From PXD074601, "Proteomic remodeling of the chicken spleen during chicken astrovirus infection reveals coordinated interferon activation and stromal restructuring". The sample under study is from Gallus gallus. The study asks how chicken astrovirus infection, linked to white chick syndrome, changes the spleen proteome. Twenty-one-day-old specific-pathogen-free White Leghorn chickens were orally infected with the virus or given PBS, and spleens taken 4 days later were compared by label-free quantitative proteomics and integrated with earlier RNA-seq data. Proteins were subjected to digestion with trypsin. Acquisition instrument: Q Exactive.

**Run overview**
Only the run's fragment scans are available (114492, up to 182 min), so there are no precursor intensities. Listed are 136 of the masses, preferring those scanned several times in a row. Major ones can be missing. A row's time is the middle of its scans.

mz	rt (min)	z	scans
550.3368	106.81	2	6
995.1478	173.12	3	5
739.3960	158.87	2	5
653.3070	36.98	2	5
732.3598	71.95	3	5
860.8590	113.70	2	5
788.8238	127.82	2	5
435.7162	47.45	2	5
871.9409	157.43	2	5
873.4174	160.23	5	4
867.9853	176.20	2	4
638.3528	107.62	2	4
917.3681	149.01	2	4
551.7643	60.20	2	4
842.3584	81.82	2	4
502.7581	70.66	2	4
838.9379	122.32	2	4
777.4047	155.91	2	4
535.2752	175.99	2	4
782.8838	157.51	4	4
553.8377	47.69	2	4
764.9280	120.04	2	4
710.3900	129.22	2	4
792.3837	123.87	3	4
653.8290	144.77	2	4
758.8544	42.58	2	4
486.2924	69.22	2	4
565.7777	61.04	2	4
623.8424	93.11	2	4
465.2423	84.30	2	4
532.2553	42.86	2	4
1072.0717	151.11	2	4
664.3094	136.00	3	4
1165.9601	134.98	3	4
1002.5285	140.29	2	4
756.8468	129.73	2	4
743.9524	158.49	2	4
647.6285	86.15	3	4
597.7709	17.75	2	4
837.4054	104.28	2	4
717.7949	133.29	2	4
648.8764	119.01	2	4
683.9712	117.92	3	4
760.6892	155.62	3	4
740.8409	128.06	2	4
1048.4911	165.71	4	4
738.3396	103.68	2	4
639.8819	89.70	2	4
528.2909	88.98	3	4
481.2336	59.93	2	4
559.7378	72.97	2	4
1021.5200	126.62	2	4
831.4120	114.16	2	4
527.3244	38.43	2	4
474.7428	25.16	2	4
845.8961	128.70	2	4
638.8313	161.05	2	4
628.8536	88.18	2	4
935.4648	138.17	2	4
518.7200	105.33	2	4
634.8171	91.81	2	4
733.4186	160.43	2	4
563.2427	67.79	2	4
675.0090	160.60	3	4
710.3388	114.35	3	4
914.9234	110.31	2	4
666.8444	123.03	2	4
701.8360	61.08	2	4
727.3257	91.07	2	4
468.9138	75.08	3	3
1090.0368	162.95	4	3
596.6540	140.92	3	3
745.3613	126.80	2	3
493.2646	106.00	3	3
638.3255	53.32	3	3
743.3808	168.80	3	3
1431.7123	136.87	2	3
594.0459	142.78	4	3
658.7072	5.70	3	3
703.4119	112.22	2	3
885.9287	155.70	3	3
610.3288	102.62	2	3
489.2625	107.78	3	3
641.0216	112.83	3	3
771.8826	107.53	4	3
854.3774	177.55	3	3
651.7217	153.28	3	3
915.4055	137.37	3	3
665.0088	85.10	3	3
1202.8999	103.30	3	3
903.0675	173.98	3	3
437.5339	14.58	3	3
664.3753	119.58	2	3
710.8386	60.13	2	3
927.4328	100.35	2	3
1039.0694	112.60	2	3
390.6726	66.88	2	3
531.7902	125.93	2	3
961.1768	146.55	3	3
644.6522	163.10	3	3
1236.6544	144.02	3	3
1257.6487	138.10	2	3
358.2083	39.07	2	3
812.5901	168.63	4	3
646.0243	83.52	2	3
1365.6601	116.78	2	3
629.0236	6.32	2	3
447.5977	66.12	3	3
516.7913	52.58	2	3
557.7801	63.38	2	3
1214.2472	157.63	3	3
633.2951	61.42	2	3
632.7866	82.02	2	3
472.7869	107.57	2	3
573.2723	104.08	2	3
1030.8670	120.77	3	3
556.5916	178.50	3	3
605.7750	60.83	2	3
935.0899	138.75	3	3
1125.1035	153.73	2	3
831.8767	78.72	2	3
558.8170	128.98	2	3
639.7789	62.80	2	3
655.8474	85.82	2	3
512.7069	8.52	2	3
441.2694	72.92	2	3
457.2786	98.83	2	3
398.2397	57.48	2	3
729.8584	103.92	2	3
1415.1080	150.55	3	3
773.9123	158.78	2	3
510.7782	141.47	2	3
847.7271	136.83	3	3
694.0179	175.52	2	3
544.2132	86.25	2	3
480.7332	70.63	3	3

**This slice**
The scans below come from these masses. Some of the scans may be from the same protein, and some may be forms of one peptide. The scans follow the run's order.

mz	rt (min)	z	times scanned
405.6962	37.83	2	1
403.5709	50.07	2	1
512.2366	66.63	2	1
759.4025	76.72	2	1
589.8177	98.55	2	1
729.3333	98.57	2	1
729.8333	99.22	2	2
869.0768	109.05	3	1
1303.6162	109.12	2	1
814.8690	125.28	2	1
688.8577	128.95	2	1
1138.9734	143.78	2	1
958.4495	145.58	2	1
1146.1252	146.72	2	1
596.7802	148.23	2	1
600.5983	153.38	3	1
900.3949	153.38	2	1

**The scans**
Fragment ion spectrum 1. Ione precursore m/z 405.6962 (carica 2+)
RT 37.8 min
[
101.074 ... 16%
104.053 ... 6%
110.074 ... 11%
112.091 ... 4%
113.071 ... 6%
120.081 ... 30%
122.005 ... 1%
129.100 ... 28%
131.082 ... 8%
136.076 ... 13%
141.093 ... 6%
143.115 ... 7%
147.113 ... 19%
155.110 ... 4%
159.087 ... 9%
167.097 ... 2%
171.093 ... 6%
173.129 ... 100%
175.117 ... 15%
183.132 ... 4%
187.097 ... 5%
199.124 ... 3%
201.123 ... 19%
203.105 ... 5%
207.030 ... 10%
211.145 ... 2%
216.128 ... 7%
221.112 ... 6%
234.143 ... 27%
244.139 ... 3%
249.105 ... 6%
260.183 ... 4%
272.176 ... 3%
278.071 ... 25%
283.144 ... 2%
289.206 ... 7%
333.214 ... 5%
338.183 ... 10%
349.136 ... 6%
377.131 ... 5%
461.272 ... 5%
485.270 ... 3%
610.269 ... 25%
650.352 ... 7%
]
Annotated peaks:
147.113 → y1
234.143 → y2
333.214 → y3
461.272 → y5
610.269 → y6
201.123 → b2
173.129 → a2
377.131 → internal-VC(mmts)GA
Peptide call: TVC(mmts)GAVSK
Estimated probability: 80%
Protein: hexokinase (HK1, A0A8V0ZZT3), if the peptide is right

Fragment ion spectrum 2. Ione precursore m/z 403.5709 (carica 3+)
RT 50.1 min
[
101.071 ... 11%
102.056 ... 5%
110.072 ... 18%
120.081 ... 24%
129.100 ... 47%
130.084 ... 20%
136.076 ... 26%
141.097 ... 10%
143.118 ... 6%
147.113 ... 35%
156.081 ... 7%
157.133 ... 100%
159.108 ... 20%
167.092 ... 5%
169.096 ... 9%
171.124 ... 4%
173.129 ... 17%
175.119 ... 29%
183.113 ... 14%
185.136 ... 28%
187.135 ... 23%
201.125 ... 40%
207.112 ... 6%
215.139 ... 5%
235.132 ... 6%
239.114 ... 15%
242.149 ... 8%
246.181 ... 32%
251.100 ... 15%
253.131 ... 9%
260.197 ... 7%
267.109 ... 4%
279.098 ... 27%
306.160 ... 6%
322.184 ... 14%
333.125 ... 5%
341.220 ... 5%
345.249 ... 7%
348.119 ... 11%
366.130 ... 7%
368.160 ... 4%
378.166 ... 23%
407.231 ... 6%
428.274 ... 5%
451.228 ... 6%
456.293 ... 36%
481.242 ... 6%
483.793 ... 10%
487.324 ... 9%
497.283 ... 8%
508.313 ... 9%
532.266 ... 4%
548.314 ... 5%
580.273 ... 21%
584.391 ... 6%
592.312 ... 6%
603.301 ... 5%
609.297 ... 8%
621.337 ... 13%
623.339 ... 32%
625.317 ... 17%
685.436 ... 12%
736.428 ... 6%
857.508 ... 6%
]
Annotated peaks:
147.113 → y1
246.181 → y2
487.324 → y4
857.508 → y7
548.314 → y9^2
215.139 → b2
481.242 → b4
609.297 → b5
130.084 → y1-NH3
101.071 → immonium Q
102.056 → immonium E
110.072 → immonium H
Peptide call: LTHEQLLQVK
Estimated probability: 99%
Protein: hexokinase (HK1, A0A8V0ZZT3)

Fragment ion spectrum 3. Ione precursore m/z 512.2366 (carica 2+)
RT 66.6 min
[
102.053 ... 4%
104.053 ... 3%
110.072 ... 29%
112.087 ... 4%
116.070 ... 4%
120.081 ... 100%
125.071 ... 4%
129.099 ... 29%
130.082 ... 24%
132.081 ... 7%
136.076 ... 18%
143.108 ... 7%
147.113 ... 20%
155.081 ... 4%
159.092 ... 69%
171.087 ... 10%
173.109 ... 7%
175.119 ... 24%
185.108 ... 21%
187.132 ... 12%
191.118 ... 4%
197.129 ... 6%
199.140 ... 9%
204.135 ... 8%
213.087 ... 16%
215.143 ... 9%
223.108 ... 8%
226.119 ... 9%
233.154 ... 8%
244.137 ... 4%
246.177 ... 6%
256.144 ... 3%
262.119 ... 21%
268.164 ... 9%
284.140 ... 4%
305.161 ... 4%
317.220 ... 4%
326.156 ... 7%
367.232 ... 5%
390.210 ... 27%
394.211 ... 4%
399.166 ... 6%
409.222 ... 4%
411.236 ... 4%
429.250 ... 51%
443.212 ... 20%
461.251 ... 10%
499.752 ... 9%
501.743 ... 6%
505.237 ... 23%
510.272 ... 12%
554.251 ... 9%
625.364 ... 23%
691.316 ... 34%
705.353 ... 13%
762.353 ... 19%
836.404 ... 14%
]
Annotated peaks:
175.119 → y1
390.210 → y4
505.237 → y5
691.316 → y6
762.353 → y7
262.119 → b3
112.087 → immonium R-NH3
120.081 → immonium F
159.092 → immonium W
Peptide call: GGFAWDGSAR
Estimated probability: 99%
Protein: Lysosomal membrane ascorbate-dependent ferrireductase CYB561A3 (CYB561A3, A0A8V0Z5B1)

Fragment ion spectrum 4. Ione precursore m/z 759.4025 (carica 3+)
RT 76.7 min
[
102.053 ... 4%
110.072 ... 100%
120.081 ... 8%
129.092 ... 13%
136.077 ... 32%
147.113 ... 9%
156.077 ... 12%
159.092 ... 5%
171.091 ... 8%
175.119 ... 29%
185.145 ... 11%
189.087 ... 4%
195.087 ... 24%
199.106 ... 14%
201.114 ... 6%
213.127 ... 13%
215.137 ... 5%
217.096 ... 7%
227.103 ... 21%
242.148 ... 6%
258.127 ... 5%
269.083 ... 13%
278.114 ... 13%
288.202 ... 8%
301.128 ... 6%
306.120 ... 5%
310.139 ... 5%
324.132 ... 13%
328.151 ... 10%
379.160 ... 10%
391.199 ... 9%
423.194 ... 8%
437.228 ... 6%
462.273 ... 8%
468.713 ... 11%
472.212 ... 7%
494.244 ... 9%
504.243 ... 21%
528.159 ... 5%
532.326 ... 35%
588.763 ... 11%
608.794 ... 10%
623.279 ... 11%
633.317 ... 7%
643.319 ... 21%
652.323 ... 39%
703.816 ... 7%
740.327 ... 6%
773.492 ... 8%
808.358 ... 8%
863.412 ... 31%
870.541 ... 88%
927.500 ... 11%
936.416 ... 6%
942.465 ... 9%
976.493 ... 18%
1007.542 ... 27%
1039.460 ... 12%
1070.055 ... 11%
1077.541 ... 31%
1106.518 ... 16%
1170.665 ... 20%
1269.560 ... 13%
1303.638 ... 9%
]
Annotated peaks:
175.119 → y1
288.202 → y2
773.492 → y7
870.541 → y8
1170.665 → y10
927.500 → y17^2
1070.055 → y20^2
195.087 → b2
324.132 → b3
423.194 → b4
494.244 → b5
623.279 → b6
808.358 → b8
936.416 → b9
468.713 → b9^2
1106.518 → b11
703.816 → b13^2
306.120 → b3-H2O
215.137 → internal-TI
301.128 → internal-YH
110.072 → immonium H
136.077 → immonium Y
Peptide call: HGEVAEGQQAVYHPGTIITIR
Estimated probability: 90%
Protein: Complement C3b/C4b receptor 1 (Knops blood group) (CR1, A0A8V1A7L6)
Probable second peptide in the scan: TDPETLTEEEISR, charge 2, m/z 760.36; its peaks: y5 633.317, y7 863.412, y8 976.493, y9 1077.541, y11 1303.638

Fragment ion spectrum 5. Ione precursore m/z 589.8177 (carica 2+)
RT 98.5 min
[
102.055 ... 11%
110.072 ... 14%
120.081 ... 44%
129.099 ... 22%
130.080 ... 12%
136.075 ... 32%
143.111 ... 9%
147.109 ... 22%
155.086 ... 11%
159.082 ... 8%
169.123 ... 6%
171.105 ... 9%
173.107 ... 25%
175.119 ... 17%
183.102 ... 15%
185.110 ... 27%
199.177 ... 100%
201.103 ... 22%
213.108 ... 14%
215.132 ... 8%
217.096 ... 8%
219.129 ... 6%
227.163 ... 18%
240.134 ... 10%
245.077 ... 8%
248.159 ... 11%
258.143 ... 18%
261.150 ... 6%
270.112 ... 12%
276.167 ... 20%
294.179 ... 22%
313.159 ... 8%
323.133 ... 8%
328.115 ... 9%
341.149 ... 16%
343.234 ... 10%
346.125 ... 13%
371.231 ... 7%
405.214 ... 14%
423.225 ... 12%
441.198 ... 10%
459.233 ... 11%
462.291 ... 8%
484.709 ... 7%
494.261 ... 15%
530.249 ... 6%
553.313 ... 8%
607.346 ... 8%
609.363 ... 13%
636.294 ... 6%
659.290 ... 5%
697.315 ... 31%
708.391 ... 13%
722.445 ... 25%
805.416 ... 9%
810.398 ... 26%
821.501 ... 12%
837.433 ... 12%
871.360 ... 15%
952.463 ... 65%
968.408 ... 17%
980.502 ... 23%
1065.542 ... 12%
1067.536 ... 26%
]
Annotated peaks:
294.179 → y2
423.225 → y3
494.261 → y4
607.346 → y5
708.391 → y6
837.433 → y7
952.463 → y8
1065.542 → y9
405.214 → y3-H2O
199.177 → a2
328.115 → internal-DET-H2O
346.125 → internal-DET
102.055 → immonium E
120.081 → immonium F
Peptide call: LIDETLAEFK
Estimated probability: 99%
Protein: hexokinase (HK1, A0A8V0ZZT3)
Probable second peptide in the scan: ISGLIYEETR, charge 2, m/z 590.81; its peaks: y1 175.119, b3 258.143, y2 276.167, b4 371.231, y5 697.315, y6 810.398, y8 980.502, y9 1067.536

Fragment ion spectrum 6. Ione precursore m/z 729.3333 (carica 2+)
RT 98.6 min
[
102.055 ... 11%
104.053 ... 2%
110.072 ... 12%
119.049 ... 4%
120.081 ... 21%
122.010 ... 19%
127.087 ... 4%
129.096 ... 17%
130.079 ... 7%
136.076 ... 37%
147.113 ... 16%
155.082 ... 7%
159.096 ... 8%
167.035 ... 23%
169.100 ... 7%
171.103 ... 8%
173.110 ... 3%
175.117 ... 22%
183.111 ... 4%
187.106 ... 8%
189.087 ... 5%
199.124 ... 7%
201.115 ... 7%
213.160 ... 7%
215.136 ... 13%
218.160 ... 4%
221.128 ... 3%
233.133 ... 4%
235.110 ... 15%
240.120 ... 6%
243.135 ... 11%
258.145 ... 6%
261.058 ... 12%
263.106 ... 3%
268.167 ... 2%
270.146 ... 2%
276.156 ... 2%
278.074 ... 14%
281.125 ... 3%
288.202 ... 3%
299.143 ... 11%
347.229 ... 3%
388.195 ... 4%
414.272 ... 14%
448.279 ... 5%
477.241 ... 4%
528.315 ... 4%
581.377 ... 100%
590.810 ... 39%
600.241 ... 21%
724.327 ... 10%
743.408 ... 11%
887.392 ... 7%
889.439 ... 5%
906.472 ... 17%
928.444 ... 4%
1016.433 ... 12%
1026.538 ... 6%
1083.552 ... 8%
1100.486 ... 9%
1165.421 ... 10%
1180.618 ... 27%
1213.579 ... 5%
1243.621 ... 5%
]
Annotated peaks:
175.117 → y1
288.202 → y2
581.377 → y5
1026.538 → y9
1083.552 → y10
1180.618 → y11
590.810 → y11^2
122.010 → a1
600.241 → internal-PGGSWD
Peptide call: C(mmts)QPGGSWDPPVLR
Estimated probability: 60%
Protein: Complement C3b/C4b receptor 1 (Knops blood group) (CR1, A0A8V1A7L6), if the peptide is right

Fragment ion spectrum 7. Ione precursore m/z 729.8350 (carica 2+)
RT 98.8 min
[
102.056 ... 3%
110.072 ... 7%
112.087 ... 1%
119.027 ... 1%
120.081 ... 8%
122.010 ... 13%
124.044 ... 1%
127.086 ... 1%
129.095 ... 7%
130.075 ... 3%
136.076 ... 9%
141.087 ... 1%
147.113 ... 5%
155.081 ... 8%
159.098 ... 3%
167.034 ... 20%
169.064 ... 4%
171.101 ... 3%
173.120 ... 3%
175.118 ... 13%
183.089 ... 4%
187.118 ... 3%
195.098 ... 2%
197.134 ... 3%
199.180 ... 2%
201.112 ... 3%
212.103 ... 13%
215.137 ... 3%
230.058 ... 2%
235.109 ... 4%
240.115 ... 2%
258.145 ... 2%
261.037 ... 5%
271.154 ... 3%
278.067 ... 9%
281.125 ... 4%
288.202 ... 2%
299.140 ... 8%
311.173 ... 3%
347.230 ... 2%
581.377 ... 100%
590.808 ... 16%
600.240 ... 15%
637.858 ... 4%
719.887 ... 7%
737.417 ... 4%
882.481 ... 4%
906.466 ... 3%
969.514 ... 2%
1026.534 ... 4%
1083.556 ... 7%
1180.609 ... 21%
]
Annotated peaks:
175.118 → y1
288.202 → y2
581.377 → y5
882.481 → y7
969.514 → y8
1026.534 → y9
1083.556 → y10
1180.609 → y11
590.808 → y11^2
261.037 → b2-NH3
122.010 → a1
127.086 → internal-PG-CO
155.081 → internal-PG
212.103 → internal-PGG
600.240 → internal-PGGSWD
112.087 → immonium R-NH3
Peptide call: C(mmts)QPGGSWDPPVLR isolated at M+1
Estimated probability: 99%
Protein: Complement C3b/C4b receptor 1 (Knops blood group) (CR1, A0A8V1A7L6)

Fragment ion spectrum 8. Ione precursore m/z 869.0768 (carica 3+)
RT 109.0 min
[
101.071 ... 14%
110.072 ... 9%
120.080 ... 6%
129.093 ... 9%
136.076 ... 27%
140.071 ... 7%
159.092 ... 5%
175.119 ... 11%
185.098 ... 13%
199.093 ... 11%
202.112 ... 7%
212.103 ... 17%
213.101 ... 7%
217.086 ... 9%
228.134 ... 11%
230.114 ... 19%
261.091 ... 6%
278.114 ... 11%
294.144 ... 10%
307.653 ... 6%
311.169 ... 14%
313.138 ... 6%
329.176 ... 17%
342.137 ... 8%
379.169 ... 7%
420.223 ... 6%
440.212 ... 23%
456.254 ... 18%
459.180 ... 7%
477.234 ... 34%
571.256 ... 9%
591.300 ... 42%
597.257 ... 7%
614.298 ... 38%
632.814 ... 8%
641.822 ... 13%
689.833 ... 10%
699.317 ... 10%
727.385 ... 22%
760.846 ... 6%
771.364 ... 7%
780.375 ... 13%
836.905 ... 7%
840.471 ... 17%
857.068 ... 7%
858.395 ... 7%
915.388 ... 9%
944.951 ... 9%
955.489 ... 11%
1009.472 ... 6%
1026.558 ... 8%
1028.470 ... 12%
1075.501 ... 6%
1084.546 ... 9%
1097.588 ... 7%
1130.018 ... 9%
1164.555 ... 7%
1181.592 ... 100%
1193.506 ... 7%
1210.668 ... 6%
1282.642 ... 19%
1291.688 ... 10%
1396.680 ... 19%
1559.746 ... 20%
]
Annotated peaks:
175.119 → y1
420.223 → y4
477.234 → y5
614.298 → y6
307.653 → y6^2
727.385 → y7
840.471 → y8
955.489 → y9
1084.546 → y10
1181.592 → y11
591.300 → y11^2
1282.642 → y12
641.822 → y12^2
1396.680 → y13
1559.746 → y14
780.375 → y14^2
836.905 → y15^2
944.951 → y17^2
1009.472 → y18^2
230.114 → b2
329.176 → b3
1164.555 → y11-NH3
632.814 → y12-H2O^2
689.833 → y13-H2O^2
771.364 → y14-H2O^2
1130.018 → y20-H2O^2
212.103 → b2-H2O
311.169 → b3-H2O
440.212 → b4-NH3
571.256 → b5-NH3
699.317 → b6-H2O
915.388 → b8-H2O
1028.470 → b9-H2O
101.071 → a1
228.134 → internal-VQ
261.091 → internal-ME
278.114 → internal-YN
110.072 → immonium H
136.076 → immonium Y
Peptide call: QTVQMESEIYNTPEDIIHGSGTR
Estimated probability: 99%
Protein: hexokinase (HK1, A0A8V0ZZT3)

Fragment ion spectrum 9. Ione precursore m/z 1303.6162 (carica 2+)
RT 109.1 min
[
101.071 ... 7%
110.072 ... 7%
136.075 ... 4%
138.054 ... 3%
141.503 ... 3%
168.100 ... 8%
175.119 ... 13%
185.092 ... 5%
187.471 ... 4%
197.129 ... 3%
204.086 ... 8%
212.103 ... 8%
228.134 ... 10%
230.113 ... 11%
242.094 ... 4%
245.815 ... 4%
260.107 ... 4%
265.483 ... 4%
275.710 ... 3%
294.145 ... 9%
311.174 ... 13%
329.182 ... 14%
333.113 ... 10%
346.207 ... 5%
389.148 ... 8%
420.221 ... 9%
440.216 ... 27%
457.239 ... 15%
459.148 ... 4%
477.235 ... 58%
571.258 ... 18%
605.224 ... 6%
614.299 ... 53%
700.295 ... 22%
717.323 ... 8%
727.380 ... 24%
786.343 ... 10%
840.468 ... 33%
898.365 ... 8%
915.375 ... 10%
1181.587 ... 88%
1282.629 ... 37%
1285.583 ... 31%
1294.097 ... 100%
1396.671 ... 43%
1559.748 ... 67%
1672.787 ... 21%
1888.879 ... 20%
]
Annotated peaks:
175.119 → y1
420.221 → y4
477.235 → y5
614.299 → y6
727.380 → y7
840.468 → y8
1181.587 → y11
1282.629 → y12
1396.671 → y13
1559.748 → y14
1888.879 → y17
230.113 → b2
329.182 → b3
457.239 → b4
717.323 → b6
212.103 → b2-H2O
311.174 → b3-H2O
440.216 → b4-NH3
571.258 → b5-NH3
700.295 → b6-NH3
786.343 → b7-H2O
915.375 → b8-H2O
101.071 → a1
1294.097 → precursor-H2O^2
228.134 → internal-VQ
260.107 → internal-QM
389.148 → internal-QME
110.072 → immonium H
136.075 → immonium Y
Peptide call: QTVQMESEIYNTPEDIIHGSGTR isolated at M+1
Estimated probability: 99%
Protein: hexokinase (HK1, A0A8V0ZZT3)

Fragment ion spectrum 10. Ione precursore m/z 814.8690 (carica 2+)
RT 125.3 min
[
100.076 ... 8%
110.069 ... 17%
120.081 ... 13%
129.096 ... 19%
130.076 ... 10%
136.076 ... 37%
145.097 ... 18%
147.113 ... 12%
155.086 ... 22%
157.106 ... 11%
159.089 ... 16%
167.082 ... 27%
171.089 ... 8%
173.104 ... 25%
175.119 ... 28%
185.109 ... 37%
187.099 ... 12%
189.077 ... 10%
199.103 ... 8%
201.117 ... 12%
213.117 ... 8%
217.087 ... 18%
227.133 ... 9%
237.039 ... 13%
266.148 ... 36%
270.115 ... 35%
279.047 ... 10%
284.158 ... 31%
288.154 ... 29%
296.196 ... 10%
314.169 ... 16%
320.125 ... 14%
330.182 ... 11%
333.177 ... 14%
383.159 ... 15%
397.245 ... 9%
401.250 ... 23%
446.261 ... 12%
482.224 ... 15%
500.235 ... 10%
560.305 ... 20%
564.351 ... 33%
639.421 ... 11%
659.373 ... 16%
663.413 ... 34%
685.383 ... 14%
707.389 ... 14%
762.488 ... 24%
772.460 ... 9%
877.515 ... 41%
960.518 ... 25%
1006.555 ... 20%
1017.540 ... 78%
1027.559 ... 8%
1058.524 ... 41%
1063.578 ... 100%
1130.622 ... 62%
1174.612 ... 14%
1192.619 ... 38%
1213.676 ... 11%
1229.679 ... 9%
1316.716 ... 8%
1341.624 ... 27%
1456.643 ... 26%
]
Annotated peaks:
175.119 → y1
564.351 → y4
663.413 → y5
762.488 → y6
877.515 → y7
1006.555 → y8
1063.578 → y9
1192.619 → y10
1341.624 → y11
1456.643 → y12
1174.612 → y10-H2O
145.097 → a2
314.169 → internal-DVV
136.076 → immonium Y
Peptide call: ATDC(mmts)EGEDVVYLLR
Estimated probability: 99%
Protein: hexokinase (HK1, A0A8V0ZZT3)
Probable second peptide in the scan: TDPSVLGGMIVNIGEK, charge 2, m/z 815.43; its peaks: y1 147.113, y3 333.177, y4 446.261, b5 500.235, y5 560.305, y6 659.373, y7 772.460, y9 960.518, y10 1017.540, y11 1130.622, y13 1316.716

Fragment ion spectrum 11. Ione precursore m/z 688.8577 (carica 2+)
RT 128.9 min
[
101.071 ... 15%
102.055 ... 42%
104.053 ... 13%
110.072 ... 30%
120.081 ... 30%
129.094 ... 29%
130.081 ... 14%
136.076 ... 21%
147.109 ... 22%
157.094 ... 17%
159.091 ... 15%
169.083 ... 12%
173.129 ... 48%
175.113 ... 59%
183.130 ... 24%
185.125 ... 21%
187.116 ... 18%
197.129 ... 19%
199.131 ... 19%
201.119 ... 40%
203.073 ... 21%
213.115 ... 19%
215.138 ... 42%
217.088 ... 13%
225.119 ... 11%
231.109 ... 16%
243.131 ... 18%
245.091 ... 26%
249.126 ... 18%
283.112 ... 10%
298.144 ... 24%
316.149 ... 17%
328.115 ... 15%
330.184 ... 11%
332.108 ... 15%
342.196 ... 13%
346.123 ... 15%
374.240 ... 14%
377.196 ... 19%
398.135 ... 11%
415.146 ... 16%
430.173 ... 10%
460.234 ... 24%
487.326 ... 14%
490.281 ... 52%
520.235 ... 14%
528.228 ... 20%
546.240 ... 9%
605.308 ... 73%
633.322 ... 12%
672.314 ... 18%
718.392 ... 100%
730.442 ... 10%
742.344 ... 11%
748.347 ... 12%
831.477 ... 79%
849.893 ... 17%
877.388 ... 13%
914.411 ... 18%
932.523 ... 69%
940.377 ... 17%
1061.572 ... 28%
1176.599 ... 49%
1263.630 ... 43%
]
Annotated peaks:
377.196 → y3
490.281 → y4
605.308 → y5
718.392 → y6
831.477 → y7
932.523 → y8
1061.572 → y9
1176.599 → y10
1263.630 → y11
316.149 → b3
546.240 → b5
298.144 → b3-H2O
528.228 → b5-H2O
173.129 → a2
197.129 → internal-TL-H2O
215.138 → internal-TL
328.115 → internal-DET-H2O
332.108 → internal-SDE
346.123 → internal-DET
102.055 → immonium E
104.053 → immonium M
Peptide call: LSDETLIDIMAR
Estimated probability: 99%
Protein: hexokinase (HK1, A0A8V0ZZT3)

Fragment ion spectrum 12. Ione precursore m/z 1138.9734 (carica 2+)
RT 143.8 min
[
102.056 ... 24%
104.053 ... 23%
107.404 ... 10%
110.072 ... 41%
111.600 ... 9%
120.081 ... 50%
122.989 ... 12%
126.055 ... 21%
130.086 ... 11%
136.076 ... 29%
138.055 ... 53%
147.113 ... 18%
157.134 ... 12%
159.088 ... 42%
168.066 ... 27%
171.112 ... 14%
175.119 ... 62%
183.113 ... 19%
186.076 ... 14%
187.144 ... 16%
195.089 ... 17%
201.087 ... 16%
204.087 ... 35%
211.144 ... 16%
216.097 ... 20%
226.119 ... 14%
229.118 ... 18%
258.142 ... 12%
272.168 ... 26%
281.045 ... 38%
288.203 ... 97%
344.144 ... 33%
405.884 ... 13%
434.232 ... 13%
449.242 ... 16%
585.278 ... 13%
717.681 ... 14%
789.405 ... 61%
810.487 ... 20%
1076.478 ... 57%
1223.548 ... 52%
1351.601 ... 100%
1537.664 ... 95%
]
Annotated peaks:
175.119 → y1
288.203 → y2
789.405 → y7
1076.478 → y10
1223.548 → y11
1351.601 → y13
1537.664 → y14
281.045 → b2
229.118 → internal-IN(deam)
258.142 → internal-GSL
102.056 → immonium E
104.053 → immonium M
120.081 → immonium F
159.088 → immonium W
Peptide call: MC(mmts)IN(deam)TEWGAFGDDGSLEDIR isolated at M+1
Estimated probability: 75%
Could also be: MC(mmts)INTEWGAFGDDGSLEDIR isolated at M+2 (15%)
Protein: hexokinase (HK1, A0A8V0ZZT3)

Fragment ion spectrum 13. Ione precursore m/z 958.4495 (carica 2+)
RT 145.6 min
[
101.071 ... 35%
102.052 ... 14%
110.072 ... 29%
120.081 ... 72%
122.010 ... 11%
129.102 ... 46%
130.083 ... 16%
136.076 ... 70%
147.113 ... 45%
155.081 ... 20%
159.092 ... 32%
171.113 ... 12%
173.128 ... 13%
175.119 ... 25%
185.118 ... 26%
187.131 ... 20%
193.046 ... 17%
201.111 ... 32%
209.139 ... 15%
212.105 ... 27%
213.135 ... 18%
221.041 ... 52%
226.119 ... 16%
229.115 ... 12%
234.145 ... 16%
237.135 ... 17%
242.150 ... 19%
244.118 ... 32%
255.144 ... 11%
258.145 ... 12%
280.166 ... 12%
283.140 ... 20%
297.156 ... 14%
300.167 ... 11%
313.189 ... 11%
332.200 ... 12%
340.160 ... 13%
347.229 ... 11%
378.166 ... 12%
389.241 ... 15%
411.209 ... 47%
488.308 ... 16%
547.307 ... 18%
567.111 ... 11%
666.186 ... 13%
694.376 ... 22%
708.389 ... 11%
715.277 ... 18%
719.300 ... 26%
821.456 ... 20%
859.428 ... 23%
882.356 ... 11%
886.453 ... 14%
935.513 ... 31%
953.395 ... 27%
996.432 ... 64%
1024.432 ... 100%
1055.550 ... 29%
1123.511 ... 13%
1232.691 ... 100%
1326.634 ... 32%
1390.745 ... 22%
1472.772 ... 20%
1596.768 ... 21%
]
Annotated peaks:
147.113 → y1
234.145 → y2
347.229 → y3
547.307 → y5
694.376 → y6
935.513 → y8
1232.691 → y11
1390.745 → y13
1596.768 → y15
221.041 → b2
129.102 → y1-H2O
666.186 → b7-H2O
122.010 → a1
193.046 → a2
101.071 → immonium Q
120.081 → immonium F
Peptide call: C(mmts)AVGC(mmts)GTPTVLQFAELSK
Estimated probability: 90%
Protein: Complement C3b/C4b receptor 1 (Knops blood group) (CR1, A0A8V1A7L6)

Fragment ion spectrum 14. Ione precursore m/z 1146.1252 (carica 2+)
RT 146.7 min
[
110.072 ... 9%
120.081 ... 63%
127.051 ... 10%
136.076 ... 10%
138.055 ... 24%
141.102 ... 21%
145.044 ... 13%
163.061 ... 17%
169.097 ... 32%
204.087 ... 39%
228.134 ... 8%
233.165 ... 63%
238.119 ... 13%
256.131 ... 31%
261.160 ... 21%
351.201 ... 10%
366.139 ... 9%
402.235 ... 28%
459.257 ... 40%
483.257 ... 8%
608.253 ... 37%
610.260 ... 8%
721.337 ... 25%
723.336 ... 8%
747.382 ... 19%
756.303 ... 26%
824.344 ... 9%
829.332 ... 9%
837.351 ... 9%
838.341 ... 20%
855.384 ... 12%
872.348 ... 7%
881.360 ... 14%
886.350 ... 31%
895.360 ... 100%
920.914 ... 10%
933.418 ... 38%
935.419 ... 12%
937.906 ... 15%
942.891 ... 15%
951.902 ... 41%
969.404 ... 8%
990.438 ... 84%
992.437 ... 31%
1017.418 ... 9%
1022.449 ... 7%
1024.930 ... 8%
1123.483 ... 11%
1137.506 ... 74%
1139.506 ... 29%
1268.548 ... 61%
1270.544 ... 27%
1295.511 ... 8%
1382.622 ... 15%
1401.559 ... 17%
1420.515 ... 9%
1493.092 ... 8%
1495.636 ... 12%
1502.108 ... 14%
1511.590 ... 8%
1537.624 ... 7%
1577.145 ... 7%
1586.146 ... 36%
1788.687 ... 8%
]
Annotated peaks: no assignments
Peptide call: no peptide assigned

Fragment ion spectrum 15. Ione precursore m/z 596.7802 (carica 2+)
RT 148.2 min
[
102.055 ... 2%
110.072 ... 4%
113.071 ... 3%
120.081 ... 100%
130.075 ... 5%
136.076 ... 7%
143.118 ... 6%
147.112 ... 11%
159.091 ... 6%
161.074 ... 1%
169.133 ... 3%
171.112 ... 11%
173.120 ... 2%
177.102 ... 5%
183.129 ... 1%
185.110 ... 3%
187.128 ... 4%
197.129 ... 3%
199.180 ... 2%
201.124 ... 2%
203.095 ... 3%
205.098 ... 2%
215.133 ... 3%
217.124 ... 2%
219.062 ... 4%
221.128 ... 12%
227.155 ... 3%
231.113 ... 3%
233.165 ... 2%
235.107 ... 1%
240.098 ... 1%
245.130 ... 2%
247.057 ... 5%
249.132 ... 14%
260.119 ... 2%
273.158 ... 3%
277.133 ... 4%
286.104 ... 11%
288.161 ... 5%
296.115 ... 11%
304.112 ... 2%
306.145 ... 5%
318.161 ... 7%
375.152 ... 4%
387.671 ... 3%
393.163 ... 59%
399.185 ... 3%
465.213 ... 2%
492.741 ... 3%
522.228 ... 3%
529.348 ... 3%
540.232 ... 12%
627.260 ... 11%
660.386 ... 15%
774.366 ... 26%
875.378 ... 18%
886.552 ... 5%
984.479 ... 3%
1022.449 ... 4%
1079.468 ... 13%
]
Annotated peaks:
147.112 → y1
296.115 → y2
393.163 → y3
540.232 → y4
627.260 → y5
387.671 → y6^2
875.378 → y7
1022.449 → y8
1079.468 → y9
171.112 → b2
375.152 → y3-H2O
143.118 → a2
177.102 → internal-GF-CO
205.098 → internal-GF
219.062 → internal-PC(mmts)-CO
235.107 → internal-FS
245.130 → internal-FP
247.057 → internal-PC(mmts)
306.145 → internal-GFT
120.081 → immonium F
Peptide call: LGFTFSFPC(mmts)K
Estimated probability: 99%
Protein: hexokinase (HK1, A0A8V0ZZT3)

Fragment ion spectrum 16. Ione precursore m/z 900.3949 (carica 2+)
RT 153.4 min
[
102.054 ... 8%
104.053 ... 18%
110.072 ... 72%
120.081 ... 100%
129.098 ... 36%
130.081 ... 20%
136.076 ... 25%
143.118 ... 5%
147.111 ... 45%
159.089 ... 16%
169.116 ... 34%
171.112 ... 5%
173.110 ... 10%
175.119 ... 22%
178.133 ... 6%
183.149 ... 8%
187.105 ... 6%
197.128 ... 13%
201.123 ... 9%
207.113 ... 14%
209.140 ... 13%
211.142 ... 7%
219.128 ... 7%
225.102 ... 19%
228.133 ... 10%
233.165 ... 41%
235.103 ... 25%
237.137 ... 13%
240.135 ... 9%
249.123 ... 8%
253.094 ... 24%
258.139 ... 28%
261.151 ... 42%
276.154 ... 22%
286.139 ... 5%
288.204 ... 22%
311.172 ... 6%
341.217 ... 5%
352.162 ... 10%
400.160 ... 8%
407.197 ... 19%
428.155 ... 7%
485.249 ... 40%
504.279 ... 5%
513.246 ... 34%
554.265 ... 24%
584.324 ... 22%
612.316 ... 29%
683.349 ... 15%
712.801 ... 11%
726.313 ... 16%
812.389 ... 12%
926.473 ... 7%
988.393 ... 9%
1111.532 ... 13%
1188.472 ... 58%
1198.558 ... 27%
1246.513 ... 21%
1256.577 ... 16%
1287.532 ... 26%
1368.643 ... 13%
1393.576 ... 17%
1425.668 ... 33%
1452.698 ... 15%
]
Annotated peaks:
147.111 → y1
276.154 → y2
407.197 → y3
554.265 → y4
726.313 → y6
988.393 → y8
1188.472 → y10
1287.532 → y11
712.801 → y12^2
513.246 → b4
612.316 → b5
683.349 → b6
812.389 → b7
1246.513 → b11
1393.576 → b12
233.165 → a2
485.249 → a4
143.118 → internal-VA-CO
171.112 → internal-VA
253.094 → internal-DH
286.139 → internal-LGD
352.162 → internal-DHV
400.160 → internal-FDH
102.054 → immonium E
104.053 → immonium M
110.072 → immonium H
120.081 → immonium F
Peptide call: LFDHVAEC(mmts)LGDFMEK
Estimated probability: 99%
Protein: hexokinase (HK1, A0A8V0ZZT3)

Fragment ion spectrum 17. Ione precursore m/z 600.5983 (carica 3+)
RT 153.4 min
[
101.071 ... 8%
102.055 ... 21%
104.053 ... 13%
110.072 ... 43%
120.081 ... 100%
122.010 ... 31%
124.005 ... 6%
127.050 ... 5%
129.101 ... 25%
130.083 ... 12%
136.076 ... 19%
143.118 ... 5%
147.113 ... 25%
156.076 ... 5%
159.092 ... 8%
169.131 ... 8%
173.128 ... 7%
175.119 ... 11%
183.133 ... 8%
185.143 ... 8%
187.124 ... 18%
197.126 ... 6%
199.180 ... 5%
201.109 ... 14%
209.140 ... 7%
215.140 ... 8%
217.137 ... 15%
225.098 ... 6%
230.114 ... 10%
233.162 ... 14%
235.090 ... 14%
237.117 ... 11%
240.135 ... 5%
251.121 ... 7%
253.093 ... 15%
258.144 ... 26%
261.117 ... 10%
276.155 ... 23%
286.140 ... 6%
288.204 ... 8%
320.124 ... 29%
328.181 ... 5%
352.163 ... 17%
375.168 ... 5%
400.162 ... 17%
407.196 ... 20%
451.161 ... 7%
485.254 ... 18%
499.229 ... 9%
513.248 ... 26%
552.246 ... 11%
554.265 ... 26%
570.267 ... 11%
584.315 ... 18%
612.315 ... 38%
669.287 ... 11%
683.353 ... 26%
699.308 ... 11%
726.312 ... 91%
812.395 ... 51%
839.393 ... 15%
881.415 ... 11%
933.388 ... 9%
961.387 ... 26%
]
The same neutral mass as scan 16, at another charge and at about the same time. Shared peaks include that scan's b5, b6, b7, y1, y2, y3, y4 and y6.
Annotated peaks:
147.113 → y1
276.155 → y2
407.196 → y3
554.265 → y4
669.287 → y5
726.312 → y6
839.393 → y7
513.248 → b4
612.315 → b5
683.353 → b6
812.395 → b7
961.387 → b8
129.101 → y1-H2O
258.144 → y2-H2O
233.162 → a2
485.254 → a4
584.315 → a5
225.098 → internal-DH-CO
253.093 → internal-DH
286.140 → internal-LGD
320.124 → internal-GDF
352.163 → internal-DHV
400.162 → internal-FDH
451.161 → internal-GDFM
499.229 → internal-FDHV
102.055 → immonium E
104.053 → immonium M
110.072 → immonium H
120.081 → immonium F
Peptide call: LFDHVAEC(mmts)LGDFMEK
Estimated probability: 99%
Protein: hexokinase (HK1, A0A8V0ZZT3)

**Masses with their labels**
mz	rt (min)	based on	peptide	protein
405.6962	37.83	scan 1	TVC(mmts)GAVSK (uncertain)	HK1, if the peptide is right
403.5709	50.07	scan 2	LTHEQLLQVK	HK1
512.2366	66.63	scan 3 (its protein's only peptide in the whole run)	GGFAWDGSAR	CYB561A3 (rests on one peptide)
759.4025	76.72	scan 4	HGEVAEGQQAVYHPGTIITIR	CR1
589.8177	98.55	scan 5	LIDETLAEFK	HK1
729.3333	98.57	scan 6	C(mmts)QPGGSWDPPVLR (uncertain)	CR1, if the peptide is right
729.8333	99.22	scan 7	C(mmts)QPGGSWDPPVLR isolated at M+1	CR1
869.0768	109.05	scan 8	QTVQMESEIYNTPEDIIHGSGTR	HK1
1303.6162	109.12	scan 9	QTVQMESEIYNTPEDIIHGSGTR isolated at M+1	HK1
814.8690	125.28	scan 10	ATDC(mmts)EGEDVVYLLR	HK1
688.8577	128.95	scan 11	LSDETLIDIMAR	HK1
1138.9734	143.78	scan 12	MC(mmts)IN(deam)TEWGAFGDDGSLEDIR isolated at M+1 (uncertain)	HK1
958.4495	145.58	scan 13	C(mmts)AVGC(mmts)GTPTVLQFAELSK	CR1
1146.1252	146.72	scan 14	not assigned	-
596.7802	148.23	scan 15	LGFTFSFPC(mmts)K	HK1
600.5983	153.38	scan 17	LFDHVAEC(mmts)LGDFMEK	HK1
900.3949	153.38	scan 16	LFDHVAEC(mmts)LGDFMEK	HK1

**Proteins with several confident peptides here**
- Scans 2, 5, 8, 9, 10, 11, 12, 15, 16 and 17: 8 peptides of hexokinase (HK1, A0A8V0ZZT3). These scans cover residues 31-42, 103-140, 255-274, 469-488, 598-607 and 625-638 of its 917 residues. Scan 1 may belong here too.
- Scans 4, 7 and 13: 3 peptides of Complement C3b/C4b receptor 1 (Knops blood group) (CR1, A0A8V1A7L6). These scans cover residues 310-322, 1219-1239 and 1328-1345 of its 2180 residues. Scan 6 may belong here too.